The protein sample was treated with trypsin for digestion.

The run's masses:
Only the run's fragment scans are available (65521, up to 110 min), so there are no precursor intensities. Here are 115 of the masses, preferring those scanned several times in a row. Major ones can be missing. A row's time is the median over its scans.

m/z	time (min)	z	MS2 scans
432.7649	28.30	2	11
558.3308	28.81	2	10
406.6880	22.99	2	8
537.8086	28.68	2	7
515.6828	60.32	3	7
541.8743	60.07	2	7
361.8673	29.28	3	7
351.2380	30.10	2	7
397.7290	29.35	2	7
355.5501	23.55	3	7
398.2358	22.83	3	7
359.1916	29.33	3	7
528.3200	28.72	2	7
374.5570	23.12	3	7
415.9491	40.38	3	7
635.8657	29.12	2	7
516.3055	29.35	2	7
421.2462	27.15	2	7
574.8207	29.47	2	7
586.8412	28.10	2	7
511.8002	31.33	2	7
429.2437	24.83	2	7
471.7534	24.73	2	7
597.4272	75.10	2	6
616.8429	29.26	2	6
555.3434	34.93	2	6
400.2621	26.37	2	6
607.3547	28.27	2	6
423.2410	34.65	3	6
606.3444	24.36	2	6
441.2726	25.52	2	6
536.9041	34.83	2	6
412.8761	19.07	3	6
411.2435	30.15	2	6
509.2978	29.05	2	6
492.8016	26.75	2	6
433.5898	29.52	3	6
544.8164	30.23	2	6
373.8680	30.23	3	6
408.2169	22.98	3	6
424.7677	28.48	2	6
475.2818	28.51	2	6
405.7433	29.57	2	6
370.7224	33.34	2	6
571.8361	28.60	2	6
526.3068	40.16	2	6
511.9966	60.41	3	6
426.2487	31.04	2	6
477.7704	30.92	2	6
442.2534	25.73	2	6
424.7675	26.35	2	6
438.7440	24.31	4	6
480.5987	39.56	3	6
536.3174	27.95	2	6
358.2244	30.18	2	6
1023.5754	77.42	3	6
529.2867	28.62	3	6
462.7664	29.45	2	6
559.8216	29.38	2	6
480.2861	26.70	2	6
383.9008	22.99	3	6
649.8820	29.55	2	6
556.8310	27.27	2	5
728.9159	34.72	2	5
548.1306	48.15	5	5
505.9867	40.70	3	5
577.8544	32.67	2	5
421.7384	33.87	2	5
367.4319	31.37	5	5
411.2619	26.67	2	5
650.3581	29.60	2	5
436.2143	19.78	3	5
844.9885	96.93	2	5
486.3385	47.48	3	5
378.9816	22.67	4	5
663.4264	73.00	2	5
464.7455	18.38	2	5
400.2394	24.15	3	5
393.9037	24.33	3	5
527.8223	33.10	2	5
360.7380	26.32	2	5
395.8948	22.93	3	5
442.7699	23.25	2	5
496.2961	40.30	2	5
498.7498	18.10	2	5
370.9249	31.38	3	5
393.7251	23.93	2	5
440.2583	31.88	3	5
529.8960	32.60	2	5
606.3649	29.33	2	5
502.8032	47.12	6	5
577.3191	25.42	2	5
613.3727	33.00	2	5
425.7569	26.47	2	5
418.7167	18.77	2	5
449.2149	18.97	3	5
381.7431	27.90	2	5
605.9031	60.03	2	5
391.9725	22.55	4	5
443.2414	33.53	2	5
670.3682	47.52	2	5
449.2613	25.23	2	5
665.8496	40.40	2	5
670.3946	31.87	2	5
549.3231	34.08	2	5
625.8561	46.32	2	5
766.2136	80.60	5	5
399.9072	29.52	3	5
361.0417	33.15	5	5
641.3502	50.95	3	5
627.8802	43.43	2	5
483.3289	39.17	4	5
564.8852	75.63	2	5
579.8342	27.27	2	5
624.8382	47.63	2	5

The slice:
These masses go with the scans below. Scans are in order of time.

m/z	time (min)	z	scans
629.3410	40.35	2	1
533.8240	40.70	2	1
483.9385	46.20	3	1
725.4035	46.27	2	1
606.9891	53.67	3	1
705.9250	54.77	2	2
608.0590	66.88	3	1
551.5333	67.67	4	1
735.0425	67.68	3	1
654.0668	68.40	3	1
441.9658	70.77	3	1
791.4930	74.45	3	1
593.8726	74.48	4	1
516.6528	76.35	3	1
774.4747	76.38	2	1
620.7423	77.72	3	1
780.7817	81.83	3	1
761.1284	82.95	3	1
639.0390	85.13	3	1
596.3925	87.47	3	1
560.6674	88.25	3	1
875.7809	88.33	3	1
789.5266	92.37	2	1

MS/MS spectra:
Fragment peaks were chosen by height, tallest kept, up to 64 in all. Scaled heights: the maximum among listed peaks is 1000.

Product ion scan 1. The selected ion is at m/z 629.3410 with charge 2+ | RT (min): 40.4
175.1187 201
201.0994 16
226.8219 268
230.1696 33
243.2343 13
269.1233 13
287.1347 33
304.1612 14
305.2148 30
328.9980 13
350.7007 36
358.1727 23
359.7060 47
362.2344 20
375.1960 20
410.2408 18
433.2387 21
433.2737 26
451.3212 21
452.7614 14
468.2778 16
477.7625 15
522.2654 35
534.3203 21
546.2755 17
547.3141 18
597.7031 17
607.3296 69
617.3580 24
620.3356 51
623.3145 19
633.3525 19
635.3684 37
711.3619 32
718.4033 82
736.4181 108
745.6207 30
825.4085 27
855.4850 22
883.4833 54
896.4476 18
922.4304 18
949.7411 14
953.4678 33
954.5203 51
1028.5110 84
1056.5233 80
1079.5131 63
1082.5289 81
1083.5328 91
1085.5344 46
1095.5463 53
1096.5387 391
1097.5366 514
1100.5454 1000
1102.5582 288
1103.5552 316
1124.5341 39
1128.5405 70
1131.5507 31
Explained peaks: y1 (175.1187), b5 (736.4181), b5-H2O (718.4033), b6 (883.4833), prec-H2O²⁺ (620.3356), b7 (954.5203), b4 (635.3684), y4 (522.2654), y2-NH3 (287.1347), cleaved tag (305.2148), y7 (825.4085), b2 (433.2737), b4-H2O (617.3580), y3-NH3 (358.1727), a6 (855.4850), b3 (534.3203), b1 (362.2344), y3 (375.1960), y5 (623.3145), y8 (896.4476), y2 (304.1612)
Assignment: [+304.2071]-GATTTFAER, 99%

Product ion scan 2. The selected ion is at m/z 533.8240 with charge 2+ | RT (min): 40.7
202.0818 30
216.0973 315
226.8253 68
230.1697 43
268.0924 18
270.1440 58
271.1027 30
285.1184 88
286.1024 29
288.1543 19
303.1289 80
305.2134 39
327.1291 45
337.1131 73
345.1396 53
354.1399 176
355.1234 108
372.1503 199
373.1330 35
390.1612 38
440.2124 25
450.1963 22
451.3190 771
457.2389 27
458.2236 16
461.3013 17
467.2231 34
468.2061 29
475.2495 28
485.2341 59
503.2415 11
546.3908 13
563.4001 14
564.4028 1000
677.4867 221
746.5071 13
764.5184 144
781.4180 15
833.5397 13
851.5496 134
Explained peaks: y2 (564.4028), y1 (451.3190), b2 (216.0973), y3 (677.4867), b4-H2O (372.1503), y4 (764.5184), y5 (851.5496), b3-H2O (285.1184), b3 (303.1289), b5-H2O (485.2341), int SSI-H2O (270.1440), cleaved tag (305.2134), b4 (390.1612), b4-NH3 (373.1330), int NS (202.0818), b3-NH3 (286.1024), a5 (475.2495), int SSI (288.1543), y5-H2O (833.5397), y4-H2O (746.5071), y2-H2O (546.3908), b5 (503.2415)
Assignment: TNSSIIK[+304.2071], 99%

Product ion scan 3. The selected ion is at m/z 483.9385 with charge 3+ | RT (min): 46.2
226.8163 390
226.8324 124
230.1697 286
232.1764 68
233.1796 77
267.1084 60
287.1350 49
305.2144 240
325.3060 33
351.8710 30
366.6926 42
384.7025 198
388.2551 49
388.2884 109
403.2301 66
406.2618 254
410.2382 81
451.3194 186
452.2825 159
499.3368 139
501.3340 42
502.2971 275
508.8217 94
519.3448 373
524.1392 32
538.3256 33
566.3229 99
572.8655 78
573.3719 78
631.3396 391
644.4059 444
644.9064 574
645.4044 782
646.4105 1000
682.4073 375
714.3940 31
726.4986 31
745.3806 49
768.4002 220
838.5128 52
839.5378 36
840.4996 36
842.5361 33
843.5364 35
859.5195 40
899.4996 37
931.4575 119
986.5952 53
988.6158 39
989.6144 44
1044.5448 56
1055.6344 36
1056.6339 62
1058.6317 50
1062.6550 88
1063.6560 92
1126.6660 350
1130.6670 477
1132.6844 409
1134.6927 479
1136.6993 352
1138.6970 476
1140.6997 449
Explained peaks: y5 (631.3396), b3 (682.4073), b2 (519.3448), y4 (502.2971), b1 (406.2618), cleaved tag (305.2144), y6 (768.4002), y6²⁺ (384.7025), y7 (931.4575), b4²⁺ (410.2382), y3 (403.2301), y8 (1044.5448), y2-NH3 (287.1350), b2-H2O (501.3340)
Assignment: [+304.2071]-TIYHEVVER, 99%

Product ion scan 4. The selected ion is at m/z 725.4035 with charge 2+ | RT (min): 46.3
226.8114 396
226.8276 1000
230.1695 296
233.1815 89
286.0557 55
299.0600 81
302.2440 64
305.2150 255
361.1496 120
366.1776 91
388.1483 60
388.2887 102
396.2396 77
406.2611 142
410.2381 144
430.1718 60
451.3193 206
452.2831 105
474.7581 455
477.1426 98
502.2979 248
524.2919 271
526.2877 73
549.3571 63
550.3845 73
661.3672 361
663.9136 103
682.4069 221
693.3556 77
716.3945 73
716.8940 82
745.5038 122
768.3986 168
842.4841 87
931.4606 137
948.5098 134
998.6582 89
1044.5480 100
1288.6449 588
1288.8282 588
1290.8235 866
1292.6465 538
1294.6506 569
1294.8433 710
Same neutral mass as scan 3, at another charge and at about the same time. Recurring here: that scan's b1, b3, b4²⁺, y4, y6, y7 and y8.
Explained peaks: b5²⁺ (474.7581), b6²⁺ (524.2919), cleaved tag (305.2150), y4 (502.2979), b3 (682.4069), y6 (768.3986), b4²⁺ (410.2381), b1 (406.2611), y7 (931.4606), b5 (948.5098), y8 (1044.5480), int HEV (366.1776), prec-NH3²⁺ (716.8940), prec-H2O²⁺ (716.3945), int YHE (430.1718)
Assignment: [+304.2071]-TIYHEVVER, 99%

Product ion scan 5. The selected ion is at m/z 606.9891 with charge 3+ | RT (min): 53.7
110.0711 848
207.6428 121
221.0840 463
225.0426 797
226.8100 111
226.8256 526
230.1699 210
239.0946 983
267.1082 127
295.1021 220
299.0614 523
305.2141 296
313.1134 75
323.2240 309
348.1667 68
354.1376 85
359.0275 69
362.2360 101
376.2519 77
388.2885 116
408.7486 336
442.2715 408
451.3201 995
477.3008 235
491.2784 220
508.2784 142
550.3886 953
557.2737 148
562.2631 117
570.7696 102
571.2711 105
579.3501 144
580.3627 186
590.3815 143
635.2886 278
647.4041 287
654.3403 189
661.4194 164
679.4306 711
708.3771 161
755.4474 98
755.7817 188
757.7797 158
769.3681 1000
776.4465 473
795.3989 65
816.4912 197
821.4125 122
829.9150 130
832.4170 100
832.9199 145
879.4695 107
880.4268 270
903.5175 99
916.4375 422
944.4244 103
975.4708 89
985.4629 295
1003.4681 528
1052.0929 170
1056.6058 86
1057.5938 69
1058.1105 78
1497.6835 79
Explained peaks: b4 (769.3681), y1 (451.3201), y2 (550.3886), imm H (110.0711), y3 (679.4306), b6 (1003.4681), b5 (916.4375), y4²⁺ (408.7486), cleaved tag (305.2141), b6-H2O (985.4629), b8²⁺ (635.2886), b2 (491.2784), y4 (816.4912), b3 (654.3403), y3-H2O (661.4194), int HE (267.1082), b7²⁺ 13C (571.2711), b7²⁺ (570.7696), b1 (362.2360), y5 (903.5175), a6 (975.4708)
Assignment: [+304.2071]-GEYDFSHEVK[+304.2071], 99%

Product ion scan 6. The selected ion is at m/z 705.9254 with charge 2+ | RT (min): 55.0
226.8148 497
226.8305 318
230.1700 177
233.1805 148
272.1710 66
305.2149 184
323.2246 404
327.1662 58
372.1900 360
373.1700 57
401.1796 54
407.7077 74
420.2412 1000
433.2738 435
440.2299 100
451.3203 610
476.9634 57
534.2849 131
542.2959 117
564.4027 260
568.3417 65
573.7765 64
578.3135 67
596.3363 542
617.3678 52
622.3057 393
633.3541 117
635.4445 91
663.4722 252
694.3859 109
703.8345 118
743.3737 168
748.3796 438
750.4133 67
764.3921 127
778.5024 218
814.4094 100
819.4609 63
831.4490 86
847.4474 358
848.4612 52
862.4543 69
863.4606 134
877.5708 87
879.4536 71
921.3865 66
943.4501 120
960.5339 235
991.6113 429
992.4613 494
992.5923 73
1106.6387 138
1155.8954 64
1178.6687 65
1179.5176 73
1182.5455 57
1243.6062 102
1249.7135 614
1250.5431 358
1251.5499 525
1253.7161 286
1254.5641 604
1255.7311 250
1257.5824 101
Explained peaks: b1 (420.2412), y1 (451.3203), b4 (748.3796), y6 (991.6113), b5 (847.4474), y2 (564.4027), y3 (663.4722), b6 (960.5339), y4 (778.5024), cleaved tag (305.2149), b2 (534.2849), b3 (633.3541), y5 (877.5708)
Assignment: [+304.2071]-N[+0.9840]NVDVIK[+304.2071], 99%

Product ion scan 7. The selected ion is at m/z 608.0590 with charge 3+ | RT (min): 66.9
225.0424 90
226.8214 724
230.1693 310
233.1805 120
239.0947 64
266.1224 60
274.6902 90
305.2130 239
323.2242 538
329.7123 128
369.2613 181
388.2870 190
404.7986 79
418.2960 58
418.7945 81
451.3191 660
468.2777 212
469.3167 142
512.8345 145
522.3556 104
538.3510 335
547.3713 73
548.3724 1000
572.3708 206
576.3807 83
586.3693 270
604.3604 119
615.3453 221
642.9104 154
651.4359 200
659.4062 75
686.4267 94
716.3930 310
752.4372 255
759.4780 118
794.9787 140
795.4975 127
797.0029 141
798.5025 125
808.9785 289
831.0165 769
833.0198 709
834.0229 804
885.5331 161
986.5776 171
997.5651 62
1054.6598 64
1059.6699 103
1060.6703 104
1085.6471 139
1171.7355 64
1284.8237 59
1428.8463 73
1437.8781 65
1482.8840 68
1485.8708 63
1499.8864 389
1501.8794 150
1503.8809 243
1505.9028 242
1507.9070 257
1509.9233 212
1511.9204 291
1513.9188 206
Explained peaks: y1 (451.3191), y2 (538.3510), b5²⁺ (586.3693), cleaved tag (305.2130), y3 (651.4359), b1²⁺ (369.2613), y6 (986.5776), y5 (885.5331), b6²⁺ (642.9104), b4²⁺ (512.8345), b3²⁺ (469.3167), y7 (1085.6471), y4 (798.5025), b7²⁺ (686.4267), b2²⁺ (418.7945), b5 (1171.7355), b6 (1284.8237)
Assignment: [+304.2071]-K[+304.2071]VTSFLSK[+304.2071], 99%

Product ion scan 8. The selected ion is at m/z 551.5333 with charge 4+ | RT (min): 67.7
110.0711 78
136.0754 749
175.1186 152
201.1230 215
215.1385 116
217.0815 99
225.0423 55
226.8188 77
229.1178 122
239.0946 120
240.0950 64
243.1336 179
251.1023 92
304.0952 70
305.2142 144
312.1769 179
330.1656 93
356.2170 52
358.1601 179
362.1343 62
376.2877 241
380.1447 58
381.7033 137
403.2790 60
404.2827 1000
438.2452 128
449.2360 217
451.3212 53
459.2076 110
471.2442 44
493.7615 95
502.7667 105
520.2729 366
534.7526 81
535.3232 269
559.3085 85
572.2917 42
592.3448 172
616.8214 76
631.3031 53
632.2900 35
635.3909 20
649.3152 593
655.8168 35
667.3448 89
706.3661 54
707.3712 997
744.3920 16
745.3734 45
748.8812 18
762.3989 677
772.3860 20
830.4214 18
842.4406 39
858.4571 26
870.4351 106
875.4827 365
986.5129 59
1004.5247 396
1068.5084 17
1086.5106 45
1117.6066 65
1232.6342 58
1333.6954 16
Explained peaks: b1 (404.2827), b4 (707.3712), imm Y (136.0754), y6 (762.3989), y5 (649.3152), y8 (1004.5247), y4 (520.2729), y7 (875.4827), b2 (535.3232), a1 (376.2877), y3 (449.2360), int DI-CO (201.1230), int DIE (358.1601), int IE (243.1336), y2 (312.1769), b3 (592.3448), y1 (175.1186), cleaved tag (305.2142), y6²⁺ (381.7033), y7²⁺ (438.2452), int DI (229.1178), int IE-CO (215.1385), int TDIE (459.2076), b5 (870.4351), y8²⁺ (502.7667), int TD (217.0815), y8-H2O²⁺ (493.7615), int TDI (330.1656), y11²⁺ (667.3448), y9²⁺ (559.3085), imm H (110.0711), y10²⁺ (616.8214), int MGD (304.0952), y9 (1117.6066), int DYT-H2O (362.1343), y8-H2O (986.5129), int DYT (380.1447), y10 (1232.6342), y5-H2O (631.3031), int IEI (356.2170), b7 (1086.5106), y6-NH3 (745.3734), int DIEI (471.2442), a5 (842.4406), y5-NH3 (632.2900), y7-NH3 (858.4571), y12²⁺ (748.8812), y6-H2O (744.3920), y11 (1333.6954)
Assignment: [+304.2071]-VMGDYTDIEIIEAHHR, 99%

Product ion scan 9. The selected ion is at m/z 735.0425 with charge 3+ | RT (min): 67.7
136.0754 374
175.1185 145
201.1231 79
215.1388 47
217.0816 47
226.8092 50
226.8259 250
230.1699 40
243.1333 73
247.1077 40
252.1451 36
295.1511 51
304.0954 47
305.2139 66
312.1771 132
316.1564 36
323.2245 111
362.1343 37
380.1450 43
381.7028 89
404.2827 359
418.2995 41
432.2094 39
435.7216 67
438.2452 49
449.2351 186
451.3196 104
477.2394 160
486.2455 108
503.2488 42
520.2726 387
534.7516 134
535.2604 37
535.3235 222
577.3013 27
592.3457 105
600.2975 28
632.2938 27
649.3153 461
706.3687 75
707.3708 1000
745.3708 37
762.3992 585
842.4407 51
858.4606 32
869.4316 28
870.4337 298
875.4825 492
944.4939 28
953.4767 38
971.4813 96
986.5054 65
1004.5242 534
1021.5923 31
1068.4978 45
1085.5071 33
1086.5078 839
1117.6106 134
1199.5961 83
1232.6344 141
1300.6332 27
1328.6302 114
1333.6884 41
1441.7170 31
Same neutral mass as scan 8, at another charge and at about the same time. Shared peaks include scan 8's y6, y6²⁺, y7, y7²⁺, y8, y9, y10 and y11.
Explained peaks: b4 (707.3708), b7 (1086.5078), y6 (762.3992), y8 (1004.5242), y7 (875.4825), y5 (649.3153), y4 (520.2726), imm Y (136.0754), b1 (404.2827), b5 (870.4337), b2 (535.3235), y3 (449.2351), y1 (175.1185), y10 (1232.6344), y9 (1117.6106), y2 (312.1771), b9 (1328.6302), b3 (592.3457), b6 (971.4813), y6²⁺ (381.7028), b8 (1199.5961), int IE (243.1333), cleaved tag (305.2139), y2-NH3 (295.1511), a5 (842.4407), y7²⁺ (438.2452), int IE-CO (215.1388), int MGD (304.0954), int TD (217.0816), b7-H2O (1068.4978), int DYT (380.1450), y4-NH3 (503.2488), y11 (1333.6884), y3-NH3 (432.2094), b6-H2O (953.4767), y6-NH3 (745.3708), int DYT-H2O (362.1343), y5-H2O²⁺ (316.1564), y7-NH3 (858.4606), b10 (1441.7170), a9 (1300.6332), y5-NH3 (632.2938)
Assignment: [+304.2071]-VMGDYTDIEIIEAHHR, 99%

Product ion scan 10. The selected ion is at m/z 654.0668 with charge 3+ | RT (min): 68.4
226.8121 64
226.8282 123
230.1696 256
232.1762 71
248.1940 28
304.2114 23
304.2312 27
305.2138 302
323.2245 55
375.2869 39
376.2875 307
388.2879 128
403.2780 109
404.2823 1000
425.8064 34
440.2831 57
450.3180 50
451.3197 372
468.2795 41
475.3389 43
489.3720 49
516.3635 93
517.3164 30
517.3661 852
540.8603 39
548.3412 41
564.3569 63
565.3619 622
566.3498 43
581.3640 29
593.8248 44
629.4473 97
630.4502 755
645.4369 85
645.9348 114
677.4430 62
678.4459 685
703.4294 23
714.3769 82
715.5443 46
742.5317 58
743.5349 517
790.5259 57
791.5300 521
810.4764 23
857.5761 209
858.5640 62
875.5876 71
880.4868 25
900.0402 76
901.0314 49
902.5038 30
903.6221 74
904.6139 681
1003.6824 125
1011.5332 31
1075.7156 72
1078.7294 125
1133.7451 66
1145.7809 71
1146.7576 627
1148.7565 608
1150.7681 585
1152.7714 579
Explained peaks: y1 (451.3197), cleaved tag (305.2138), b3²⁺ (475.3389), y2 (566.3498), y2-H2O (548.3412), b4²⁺ (540.8603), b2²⁺ (425.8064), y5 (1011.5332), y4 (880.4868)
Assignment: [+304.2071]-K[+304.2071]LVMWQDK[+304.2071], 45%

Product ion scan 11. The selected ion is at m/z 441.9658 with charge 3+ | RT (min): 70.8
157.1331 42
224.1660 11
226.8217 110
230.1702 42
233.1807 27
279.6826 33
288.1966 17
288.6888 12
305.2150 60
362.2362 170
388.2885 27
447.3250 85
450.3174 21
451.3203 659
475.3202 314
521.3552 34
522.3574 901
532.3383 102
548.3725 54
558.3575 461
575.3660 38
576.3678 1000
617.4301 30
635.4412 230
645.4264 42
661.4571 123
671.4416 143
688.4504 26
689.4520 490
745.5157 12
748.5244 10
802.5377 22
Explained peaks: b3 (576.3678), y2 (522.3574), y1 (451.3203), b4 (689.4520), b3-H2O (558.3575), b2 (475.3202), y3 (635.4412), b1 (362.2362), b4-H2O (671.4416), a4 (661.4571), a2 (447.3250), cleaved tag (305.2150), a3 (548.3725), y3-H2O (617.4301), b5 (802.5377), y4 (748.5244)
Assignment: [+304.2071]-GITILAK[+304.2071], 85%; or [+304.2071]-GLTLLAK[+304.2071], 10%

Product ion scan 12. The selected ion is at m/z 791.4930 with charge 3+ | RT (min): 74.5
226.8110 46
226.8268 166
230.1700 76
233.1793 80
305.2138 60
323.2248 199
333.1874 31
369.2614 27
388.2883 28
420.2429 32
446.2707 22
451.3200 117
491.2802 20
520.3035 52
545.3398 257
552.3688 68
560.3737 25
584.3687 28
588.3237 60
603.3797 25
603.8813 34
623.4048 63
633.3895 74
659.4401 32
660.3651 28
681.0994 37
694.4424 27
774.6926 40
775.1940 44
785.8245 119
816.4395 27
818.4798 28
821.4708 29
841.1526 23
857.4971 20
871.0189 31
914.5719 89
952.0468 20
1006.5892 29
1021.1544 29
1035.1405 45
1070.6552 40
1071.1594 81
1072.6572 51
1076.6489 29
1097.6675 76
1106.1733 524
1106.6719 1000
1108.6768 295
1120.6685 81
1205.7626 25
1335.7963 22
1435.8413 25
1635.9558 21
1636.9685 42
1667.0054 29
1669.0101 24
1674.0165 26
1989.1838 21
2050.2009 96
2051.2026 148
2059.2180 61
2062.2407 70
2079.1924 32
Explained peaks: y5 (545.3398), prec-NH3³⁺ (785.8245), b8²⁺ (914.5719), cleaved tag (305.2138), y8²⁺ 13C (603.8813), y3 (333.1874), y6 (660.3651), y12²⁺ (818.4798), b5²⁺ (584.3687), b1²⁺ (369.2614), y8²⁺ (603.3797), y8 (1205.7626), y10 (1435.8413), y4 (446.2707), y12 (1635.9558)
Assignment: [+304.2071]-K[+304.2071]SLTEIK[+304.2071]DVLASR, 90%

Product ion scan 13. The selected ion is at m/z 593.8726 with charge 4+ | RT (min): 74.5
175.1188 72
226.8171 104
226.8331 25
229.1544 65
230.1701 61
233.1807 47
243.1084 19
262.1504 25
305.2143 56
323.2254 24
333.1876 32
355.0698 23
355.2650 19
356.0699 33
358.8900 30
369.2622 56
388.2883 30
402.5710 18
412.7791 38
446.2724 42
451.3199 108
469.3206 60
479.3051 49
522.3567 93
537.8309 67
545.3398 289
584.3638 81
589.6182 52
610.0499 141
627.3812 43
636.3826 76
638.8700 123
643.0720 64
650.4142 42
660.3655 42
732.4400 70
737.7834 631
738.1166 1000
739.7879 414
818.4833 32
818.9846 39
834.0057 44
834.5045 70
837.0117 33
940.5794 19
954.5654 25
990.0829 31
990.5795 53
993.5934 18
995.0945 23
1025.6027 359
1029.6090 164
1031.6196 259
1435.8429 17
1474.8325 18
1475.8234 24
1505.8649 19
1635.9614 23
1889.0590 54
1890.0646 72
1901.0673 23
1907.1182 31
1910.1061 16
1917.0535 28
Same neutral mass as scan 12, at another charge and at about the same time. Recurring here: scan 12's b5²⁺, y3, y4, y5, y6, y10, y12 and y12²⁺.
Explained peaks: y5 (545.3398), b8³⁺ (610.0499), b5²⁺ (584.3638), y1 (175.1188), y7-H2O²⁺ (537.8309), b9³⁺ (643.0720), b3²⁺ (469.3206), b1²⁺ (369.2622), cleaved tag (305.2143), prec-NH3⁴⁺ (589.6182), y6 (660.3655), y4 (446.2724), y12²⁺ 13C (818.9846), b2²⁺ (412.7791), y12²⁺ (818.4833), y3 (333.1876), y2 (262.1504), y12 (1635.9614), y10 (1435.8429)
Assignment: [+304.2071]-K[+304.2071]SLTEIK[+304.2071]DVLASR, 99%

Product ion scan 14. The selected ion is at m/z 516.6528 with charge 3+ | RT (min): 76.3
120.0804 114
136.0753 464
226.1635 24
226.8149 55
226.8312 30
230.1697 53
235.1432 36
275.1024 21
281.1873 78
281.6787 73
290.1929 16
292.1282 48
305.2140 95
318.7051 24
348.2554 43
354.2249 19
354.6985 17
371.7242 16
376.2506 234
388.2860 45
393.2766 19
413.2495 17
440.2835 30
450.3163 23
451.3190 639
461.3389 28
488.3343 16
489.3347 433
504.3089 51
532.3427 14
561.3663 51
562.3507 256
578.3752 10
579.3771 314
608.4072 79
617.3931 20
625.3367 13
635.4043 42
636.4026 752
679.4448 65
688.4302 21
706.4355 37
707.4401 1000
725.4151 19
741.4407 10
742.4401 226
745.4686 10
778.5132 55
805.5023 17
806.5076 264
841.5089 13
Explained peaks: b4 (707.4401), b3 (636.4026), y1 (451.3190), imm Y (136.0753), b2 (489.3347), y2 (579.3771), b5 (806.5076), y2-NH3 (562.3507), b1 (376.2506), y3 (742.4401), imm F (120.0804), cleaved tag (305.2140), a3 (608.4072), y2-NH3²⁺ (281.6787), a4 (679.4448), a5 (778.5132), y2-H2O (561.3663), int YQ (292.1282), a1 (348.2554), a2 (461.3389), y1²⁺ (226.1635), y3-NH3 (725.4151), y2²⁺ (290.1929), y3²⁺ (371.7242), y4 (841.5089)
Assignment: [+304.2071]-ALFAVYQK[+304.2071], 99%

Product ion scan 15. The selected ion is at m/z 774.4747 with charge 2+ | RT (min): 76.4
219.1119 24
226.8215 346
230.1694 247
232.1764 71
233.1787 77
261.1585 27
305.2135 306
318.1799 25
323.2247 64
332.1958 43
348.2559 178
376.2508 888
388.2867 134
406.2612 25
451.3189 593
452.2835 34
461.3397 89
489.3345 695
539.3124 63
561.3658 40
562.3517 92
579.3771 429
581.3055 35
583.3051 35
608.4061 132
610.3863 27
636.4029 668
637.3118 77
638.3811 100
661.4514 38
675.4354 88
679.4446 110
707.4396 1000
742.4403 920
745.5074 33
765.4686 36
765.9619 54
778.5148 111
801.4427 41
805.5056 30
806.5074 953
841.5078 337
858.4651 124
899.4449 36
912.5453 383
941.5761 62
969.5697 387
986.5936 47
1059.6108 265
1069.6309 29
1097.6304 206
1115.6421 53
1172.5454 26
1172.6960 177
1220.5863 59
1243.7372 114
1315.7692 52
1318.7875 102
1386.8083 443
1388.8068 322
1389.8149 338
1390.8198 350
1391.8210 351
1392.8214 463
The same neutral mass as scan 14, in a different charge state and at about the same time. The peaks in common include scan 14's b2, b3, b4, b5, y1, y2, y3 and y4.
Explained peaks: b4 (707.4396), b5 (806.5074), y3 (742.4403), b1 (376.2508), b2 (489.3345), b3 (636.4029), y1 (451.3189), y2 (579.3771), b6 (969.5697), y5 (912.5453), y4 (841.5078), cleaved tag (305.2135), y6 (1059.6108), b7 (1097.6304), a1 (348.2559), y7 (1172.6960), a3 (608.4061), a5 (778.5148), a4 (679.4446), y2-NH3 (562.3517), a2 (461.3397), a6 (941.5761), prec-NH3²⁺ (765.9619), int LFA (332.1958), y2-H2O (561.3658), prec-H2O²⁺ (765.4686), a7 (1069.6309), int LF (261.1585), int FAV (318.1799), int FA (219.1119)
Assignment: [+304.2071]-ALFAVYQK[+304.2071], 99%

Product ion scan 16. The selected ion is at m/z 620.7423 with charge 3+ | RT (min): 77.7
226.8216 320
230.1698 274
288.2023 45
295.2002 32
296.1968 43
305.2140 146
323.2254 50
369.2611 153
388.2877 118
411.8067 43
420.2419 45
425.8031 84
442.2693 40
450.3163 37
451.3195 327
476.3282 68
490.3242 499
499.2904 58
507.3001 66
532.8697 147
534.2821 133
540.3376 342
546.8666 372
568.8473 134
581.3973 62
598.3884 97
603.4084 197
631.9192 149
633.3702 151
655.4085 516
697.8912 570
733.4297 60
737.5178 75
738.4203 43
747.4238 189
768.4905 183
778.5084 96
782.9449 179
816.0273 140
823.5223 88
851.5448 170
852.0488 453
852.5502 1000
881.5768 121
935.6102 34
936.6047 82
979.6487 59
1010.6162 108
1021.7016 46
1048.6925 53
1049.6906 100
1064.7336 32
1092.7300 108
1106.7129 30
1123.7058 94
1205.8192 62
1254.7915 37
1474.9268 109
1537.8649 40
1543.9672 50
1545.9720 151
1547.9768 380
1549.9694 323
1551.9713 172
Explained peaks: y3 (655.4085), b3²⁺ (490.3242), b4²⁺ (546.8666), y1 (451.3195), b5²⁺ (603.4084), y4 (768.4905), b1²⁺ (369.2611), b6²⁺ (631.9192), cleaved tag (305.2140), y5 (881.5768), y6 (1010.6162), b4 (1092.7300), y2 (598.3884), y7 (1123.7058), b2²⁺ (425.8031), b1 (737.5178), b5 (1205.8192), b3 (979.6487), a4 (1064.7336)
Assignment: [+304.2071]-K[+304.2071]IELIGFK[+304.2071], 99%

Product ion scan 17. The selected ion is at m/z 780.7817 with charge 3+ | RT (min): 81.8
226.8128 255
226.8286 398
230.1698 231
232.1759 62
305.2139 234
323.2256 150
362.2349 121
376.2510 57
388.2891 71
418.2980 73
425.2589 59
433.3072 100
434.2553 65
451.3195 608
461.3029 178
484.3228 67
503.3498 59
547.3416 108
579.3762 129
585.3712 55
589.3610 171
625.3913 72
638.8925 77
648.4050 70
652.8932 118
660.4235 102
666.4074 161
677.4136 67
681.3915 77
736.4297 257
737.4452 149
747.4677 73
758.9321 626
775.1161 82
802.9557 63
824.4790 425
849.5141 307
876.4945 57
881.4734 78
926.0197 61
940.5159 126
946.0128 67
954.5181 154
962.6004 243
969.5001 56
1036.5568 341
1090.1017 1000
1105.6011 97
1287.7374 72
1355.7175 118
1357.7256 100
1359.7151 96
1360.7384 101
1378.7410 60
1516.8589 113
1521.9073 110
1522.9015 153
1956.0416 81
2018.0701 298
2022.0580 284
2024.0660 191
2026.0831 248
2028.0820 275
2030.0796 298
Explained peaks: b10²⁺ (758.9321), y1 (451.3195), y5 (824.4790), y7 (1036.5568), b5 (849.5141), b4 (736.4297), b6 (962.6004), cleaved tag (305.2139), b2 (461.3029), b3 (589.3610), y3 (666.4074), y4 (737.4452), y2 (579.3762), y13²⁺ (940.5159), b1 (362.2349), b8²⁺ (652.8932), b10 (1516.8589), y9-H2O (1360.7384), a2 (433.3072), y3-H2O (648.4050), y11²⁺ (802.9557), y9 (1378.7410), y12²⁺ (876.4945)
Assignment: [+304.2071]-GVQFLLWRPDSASQK[+304.2071], 99%

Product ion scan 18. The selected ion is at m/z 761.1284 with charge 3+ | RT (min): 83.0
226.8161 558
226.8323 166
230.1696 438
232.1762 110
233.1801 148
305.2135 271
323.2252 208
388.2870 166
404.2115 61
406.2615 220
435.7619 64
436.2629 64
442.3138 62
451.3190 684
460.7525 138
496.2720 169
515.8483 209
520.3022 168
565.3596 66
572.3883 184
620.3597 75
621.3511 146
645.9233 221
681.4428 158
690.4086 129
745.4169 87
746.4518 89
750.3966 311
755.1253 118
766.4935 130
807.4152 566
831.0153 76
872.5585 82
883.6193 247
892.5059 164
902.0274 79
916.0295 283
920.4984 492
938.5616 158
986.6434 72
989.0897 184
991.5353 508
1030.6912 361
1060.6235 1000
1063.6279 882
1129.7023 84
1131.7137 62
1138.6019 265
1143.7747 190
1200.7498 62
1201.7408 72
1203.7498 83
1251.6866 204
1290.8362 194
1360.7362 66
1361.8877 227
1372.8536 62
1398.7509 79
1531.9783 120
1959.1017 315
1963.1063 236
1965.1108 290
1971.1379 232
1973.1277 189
Explained peaks: y1 (451.3190), b5 (807.4152), b7 (991.5353), b6 (920.4984), y3 (1030.6912), b4 (750.3966), b11²⁺ (916.0295), cleaved tag (305.2135), b8 (1138.6019), y2 (883.6193), y6 (1361.8877), y5²⁺ (645.9233), b1 (406.2615), y3²⁺ (515.8483), b9 (1251.6866), y5 (1290.8362), y4 (1143.7747), y4²⁺ (572.3883), b2 (520.3022), a6 (892.5059), y11²⁺ (938.5616), y6²⁺ (681.4428), b3 (621.3511), y8²⁺ (766.4935), y8 (1531.9783), prec-H2O³⁺ (755.1253), b10 (1398.7509), y9²⁺ (831.0153), y2²⁺ (442.3138)
Assignment: [+304.2071]-TNTEGIAFLFK[+304.2071]K[+304.2071], 99%

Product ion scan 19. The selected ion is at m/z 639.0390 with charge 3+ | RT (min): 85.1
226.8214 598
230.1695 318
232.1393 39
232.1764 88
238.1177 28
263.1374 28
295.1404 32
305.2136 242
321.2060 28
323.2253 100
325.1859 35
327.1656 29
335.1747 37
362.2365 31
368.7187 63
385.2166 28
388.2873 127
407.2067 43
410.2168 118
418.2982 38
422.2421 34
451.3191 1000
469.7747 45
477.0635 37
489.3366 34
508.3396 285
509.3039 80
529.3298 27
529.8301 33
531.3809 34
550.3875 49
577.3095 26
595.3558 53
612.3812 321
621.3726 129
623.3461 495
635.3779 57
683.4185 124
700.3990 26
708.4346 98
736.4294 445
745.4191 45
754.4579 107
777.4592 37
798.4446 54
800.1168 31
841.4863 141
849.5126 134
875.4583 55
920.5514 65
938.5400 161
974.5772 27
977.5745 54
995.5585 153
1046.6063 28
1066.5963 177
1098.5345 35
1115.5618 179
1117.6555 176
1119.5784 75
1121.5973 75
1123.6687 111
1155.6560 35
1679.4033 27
Explained peaks: b3 (623.3461), b4 (736.4294), y5 (612.3812), cleaved tag (305.2136), y11 (1066.5963), y9 (938.5400), y10 (995.5585), y8 (841.4863), b5 (849.5126), y6 (683.4185), y7 (754.4579), a4 (708.4346), b2 (509.3039), b6 (920.5514), b7 (977.5745), a3 (595.3558), y9²⁺ (469.7747), int PLN (325.1859), b1 (362.2365), int PSAA (327.1656), y3-NH3 (385.2166)
Assignment: [+304.2071]-GFNLLAGPSAAPLNIR, 99%

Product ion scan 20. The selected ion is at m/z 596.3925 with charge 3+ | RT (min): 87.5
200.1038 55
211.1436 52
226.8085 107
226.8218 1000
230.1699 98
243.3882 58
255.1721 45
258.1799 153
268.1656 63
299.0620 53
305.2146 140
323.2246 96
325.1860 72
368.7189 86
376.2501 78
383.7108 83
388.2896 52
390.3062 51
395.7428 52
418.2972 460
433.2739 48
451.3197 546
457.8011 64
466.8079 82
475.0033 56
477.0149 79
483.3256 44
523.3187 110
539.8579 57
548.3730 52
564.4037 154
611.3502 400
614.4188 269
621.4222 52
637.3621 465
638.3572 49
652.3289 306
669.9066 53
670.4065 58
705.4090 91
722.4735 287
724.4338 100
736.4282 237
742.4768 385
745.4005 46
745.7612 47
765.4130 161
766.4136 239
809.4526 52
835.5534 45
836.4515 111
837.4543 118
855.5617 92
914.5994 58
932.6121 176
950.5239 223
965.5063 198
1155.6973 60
Explained peaks: y1 (451.3197), b1 (418.2972), b4 (742.4768), y4 (722.4735), b3 (614.4188), y6 (932.6121), y2 (564.4037), cleaved tag (305.2146), b5 (855.5617), y6²⁺ (466.8079), int PVQ (325.1860), y6-H2O²⁺ (457.8011), int PLG (268.1656), y6-H2O (914.5994), a1 (390.3062), y5 (835.5534)
Assignment: [+304.2071]-LPVQIPLGTLK[+304.2071], 99%

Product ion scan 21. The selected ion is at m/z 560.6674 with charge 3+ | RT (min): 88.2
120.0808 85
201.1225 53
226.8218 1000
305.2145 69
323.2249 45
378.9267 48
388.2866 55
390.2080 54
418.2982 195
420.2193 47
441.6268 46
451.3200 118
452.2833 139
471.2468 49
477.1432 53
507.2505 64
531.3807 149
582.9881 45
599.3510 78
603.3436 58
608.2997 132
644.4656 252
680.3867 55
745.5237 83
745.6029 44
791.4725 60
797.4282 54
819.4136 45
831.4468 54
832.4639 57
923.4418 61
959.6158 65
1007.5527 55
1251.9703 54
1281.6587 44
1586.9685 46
Explained peaks: b3 (644.4656), b1 (418.2982), b2 (531.3807), y6 (608.2997), cleaved tag (305.2145), b6 (959.6158), y5 (507.2505), y9 (923.4418), y4 (420.2193)
Assignment: [+304.2071]-ILLLSDLTSASSR, 98%

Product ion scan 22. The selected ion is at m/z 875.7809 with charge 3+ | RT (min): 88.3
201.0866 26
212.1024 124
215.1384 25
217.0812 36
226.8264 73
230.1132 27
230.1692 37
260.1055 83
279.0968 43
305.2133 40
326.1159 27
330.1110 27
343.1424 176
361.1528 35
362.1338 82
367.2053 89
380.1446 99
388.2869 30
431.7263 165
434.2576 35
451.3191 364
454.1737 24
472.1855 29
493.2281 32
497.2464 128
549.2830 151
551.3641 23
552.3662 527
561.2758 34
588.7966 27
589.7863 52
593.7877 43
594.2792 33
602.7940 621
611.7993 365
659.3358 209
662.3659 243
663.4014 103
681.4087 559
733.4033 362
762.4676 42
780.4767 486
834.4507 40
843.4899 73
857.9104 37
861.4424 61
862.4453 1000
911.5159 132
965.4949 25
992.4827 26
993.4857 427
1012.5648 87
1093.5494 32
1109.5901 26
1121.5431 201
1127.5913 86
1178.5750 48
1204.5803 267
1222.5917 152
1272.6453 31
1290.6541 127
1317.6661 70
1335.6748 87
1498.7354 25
Explained peaks: b5 (862.4453), y3 (681.4087), y2 (552.3662), y4 (780.4767), b6 (993.4857), y1 (451.3191), b4 (733.4033), b8-H2O (1204.5803), b3 (662.3659), b7 (1121.5431), int MQT-H2O (343.1424), b8 (1222.5917), b2 (549.2830), y5 (911.5159), y8 (1290.6541), int QT-H2O (212.1024), y3-H2O (663.4014), int YDT (380.1446), b9 (1335.6748), y6 (1012.5648), y7 (1127.5913), int MQ (260.1055), int YDT-H2O (362.1338), b9-H2O (1317.6661), int YD (279.0968), y4-H2O (762.4676), cleaved tag (305.2133), a5 (834.4507), int DT (217.0812), b1 (434.2576), int MQT (361.1528), int TIYD (493.2281), a7 (1093.5494), y8-H2O (1272.6453), int QT (230.1132), int AE (201.0866), y7-H2O (1109.5901), a6 (965.4949), int TI (215.1384), b10 (1498.7354)
Assignment: [+304.2071]-EDIAEMQTIYDTMVETK[+304.2071], 99%

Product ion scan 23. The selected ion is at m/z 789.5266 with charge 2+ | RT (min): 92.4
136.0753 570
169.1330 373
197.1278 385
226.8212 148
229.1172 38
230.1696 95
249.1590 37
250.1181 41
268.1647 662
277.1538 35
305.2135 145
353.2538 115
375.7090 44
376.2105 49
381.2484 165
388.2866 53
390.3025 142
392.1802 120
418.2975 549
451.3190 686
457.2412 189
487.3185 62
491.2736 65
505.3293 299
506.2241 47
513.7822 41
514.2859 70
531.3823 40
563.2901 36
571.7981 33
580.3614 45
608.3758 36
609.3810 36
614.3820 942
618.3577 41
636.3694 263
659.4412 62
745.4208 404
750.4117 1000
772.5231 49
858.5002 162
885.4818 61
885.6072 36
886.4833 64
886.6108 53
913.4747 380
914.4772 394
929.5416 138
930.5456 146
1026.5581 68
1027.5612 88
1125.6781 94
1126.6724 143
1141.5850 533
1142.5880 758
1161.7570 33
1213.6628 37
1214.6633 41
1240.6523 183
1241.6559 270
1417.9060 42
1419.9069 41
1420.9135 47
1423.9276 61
Explained peaks: y1 (451.3190), b1 (418.2975), cleaved tag (305.2135), a1 (390.3025), b3 (659.4412), b4 (772.5231), y2 (580.3614), b2 (531.3823), b5 (885.6072)
Assignment: [+304.2071]-ILQLLIEK[+304.2071], 90%
Looks chimeric with: [+304.2071]-ISMNYLDVPVALMYK[+304.2071] (3+), giving b2 (505.3293), y2 (614.3820), b3 (636.3694), y3 (745.4208), b4 (750.4117), y4 (858.5002), b5 (913.4747), y5 (929.5416), b6 (1026.5581), b7 (1141.5850), b8 (1240.6523)

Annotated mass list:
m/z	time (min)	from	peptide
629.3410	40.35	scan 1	[+304.2071]-GATTTFAER
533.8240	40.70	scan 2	TNSSIIK[+304.2071]
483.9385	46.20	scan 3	[+304.2071]-TIYHEVVER
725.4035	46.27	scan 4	[+304.2071]-TIYHEVVER
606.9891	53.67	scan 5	[+304.2071]-GEYDFSHEVK[+304.2071]
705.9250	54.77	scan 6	[+304.2071]-N[+0.9840]NVDVIK[+304.2071]
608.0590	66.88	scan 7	[+304.2071]-K[+304.2071]VTSFLSK[+304.2071]
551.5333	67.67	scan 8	[+304.2071]-VMGDYTDIEIIEAHHR
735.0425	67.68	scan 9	[+304.2071]-VMGDYTDIEIIEAHHR
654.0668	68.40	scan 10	[+304.2071]-K[+304.2071]LVMWQDK[+304.2071] (only a guess)
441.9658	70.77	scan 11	[+304.2071]-GITILAK[+304.2071]
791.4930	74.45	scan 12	[+304.2071]-K[+304.2071]SLTEIK[+304.2071]DVLASR
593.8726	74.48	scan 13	[+304.2071]-K[+304.2071]SLTEIK[+304.2071]DVLASR
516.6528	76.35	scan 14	[+304.2071]-ALFAVYQK[+304.2071]
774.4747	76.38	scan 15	[+304.2071]-ALFAVYQK[+304.2071]
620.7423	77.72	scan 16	[+304.2071]-K[+304.2071]IELIGFK[+304.2071]
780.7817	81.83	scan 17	[+304.2071]-GVQFLLWRPDSASQK[+304.2071]
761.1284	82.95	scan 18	[+304.2071]-TNTEGIAFLFK[+304.2071]K[+304.2071]
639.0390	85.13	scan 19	[+304.2071]-GFNLLAGPSAAPLNIR
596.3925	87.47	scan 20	[+304.2071]-LPVQIPLGTLK[+304.2071]
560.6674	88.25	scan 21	[+304.2071]-ILLLSDLTSASSR
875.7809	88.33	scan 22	[+304.2071]-EDIAEMQTIYDTMVETK[+304.2071]
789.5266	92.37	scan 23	[+304.2071]-ILQLLIEK[+304.2071]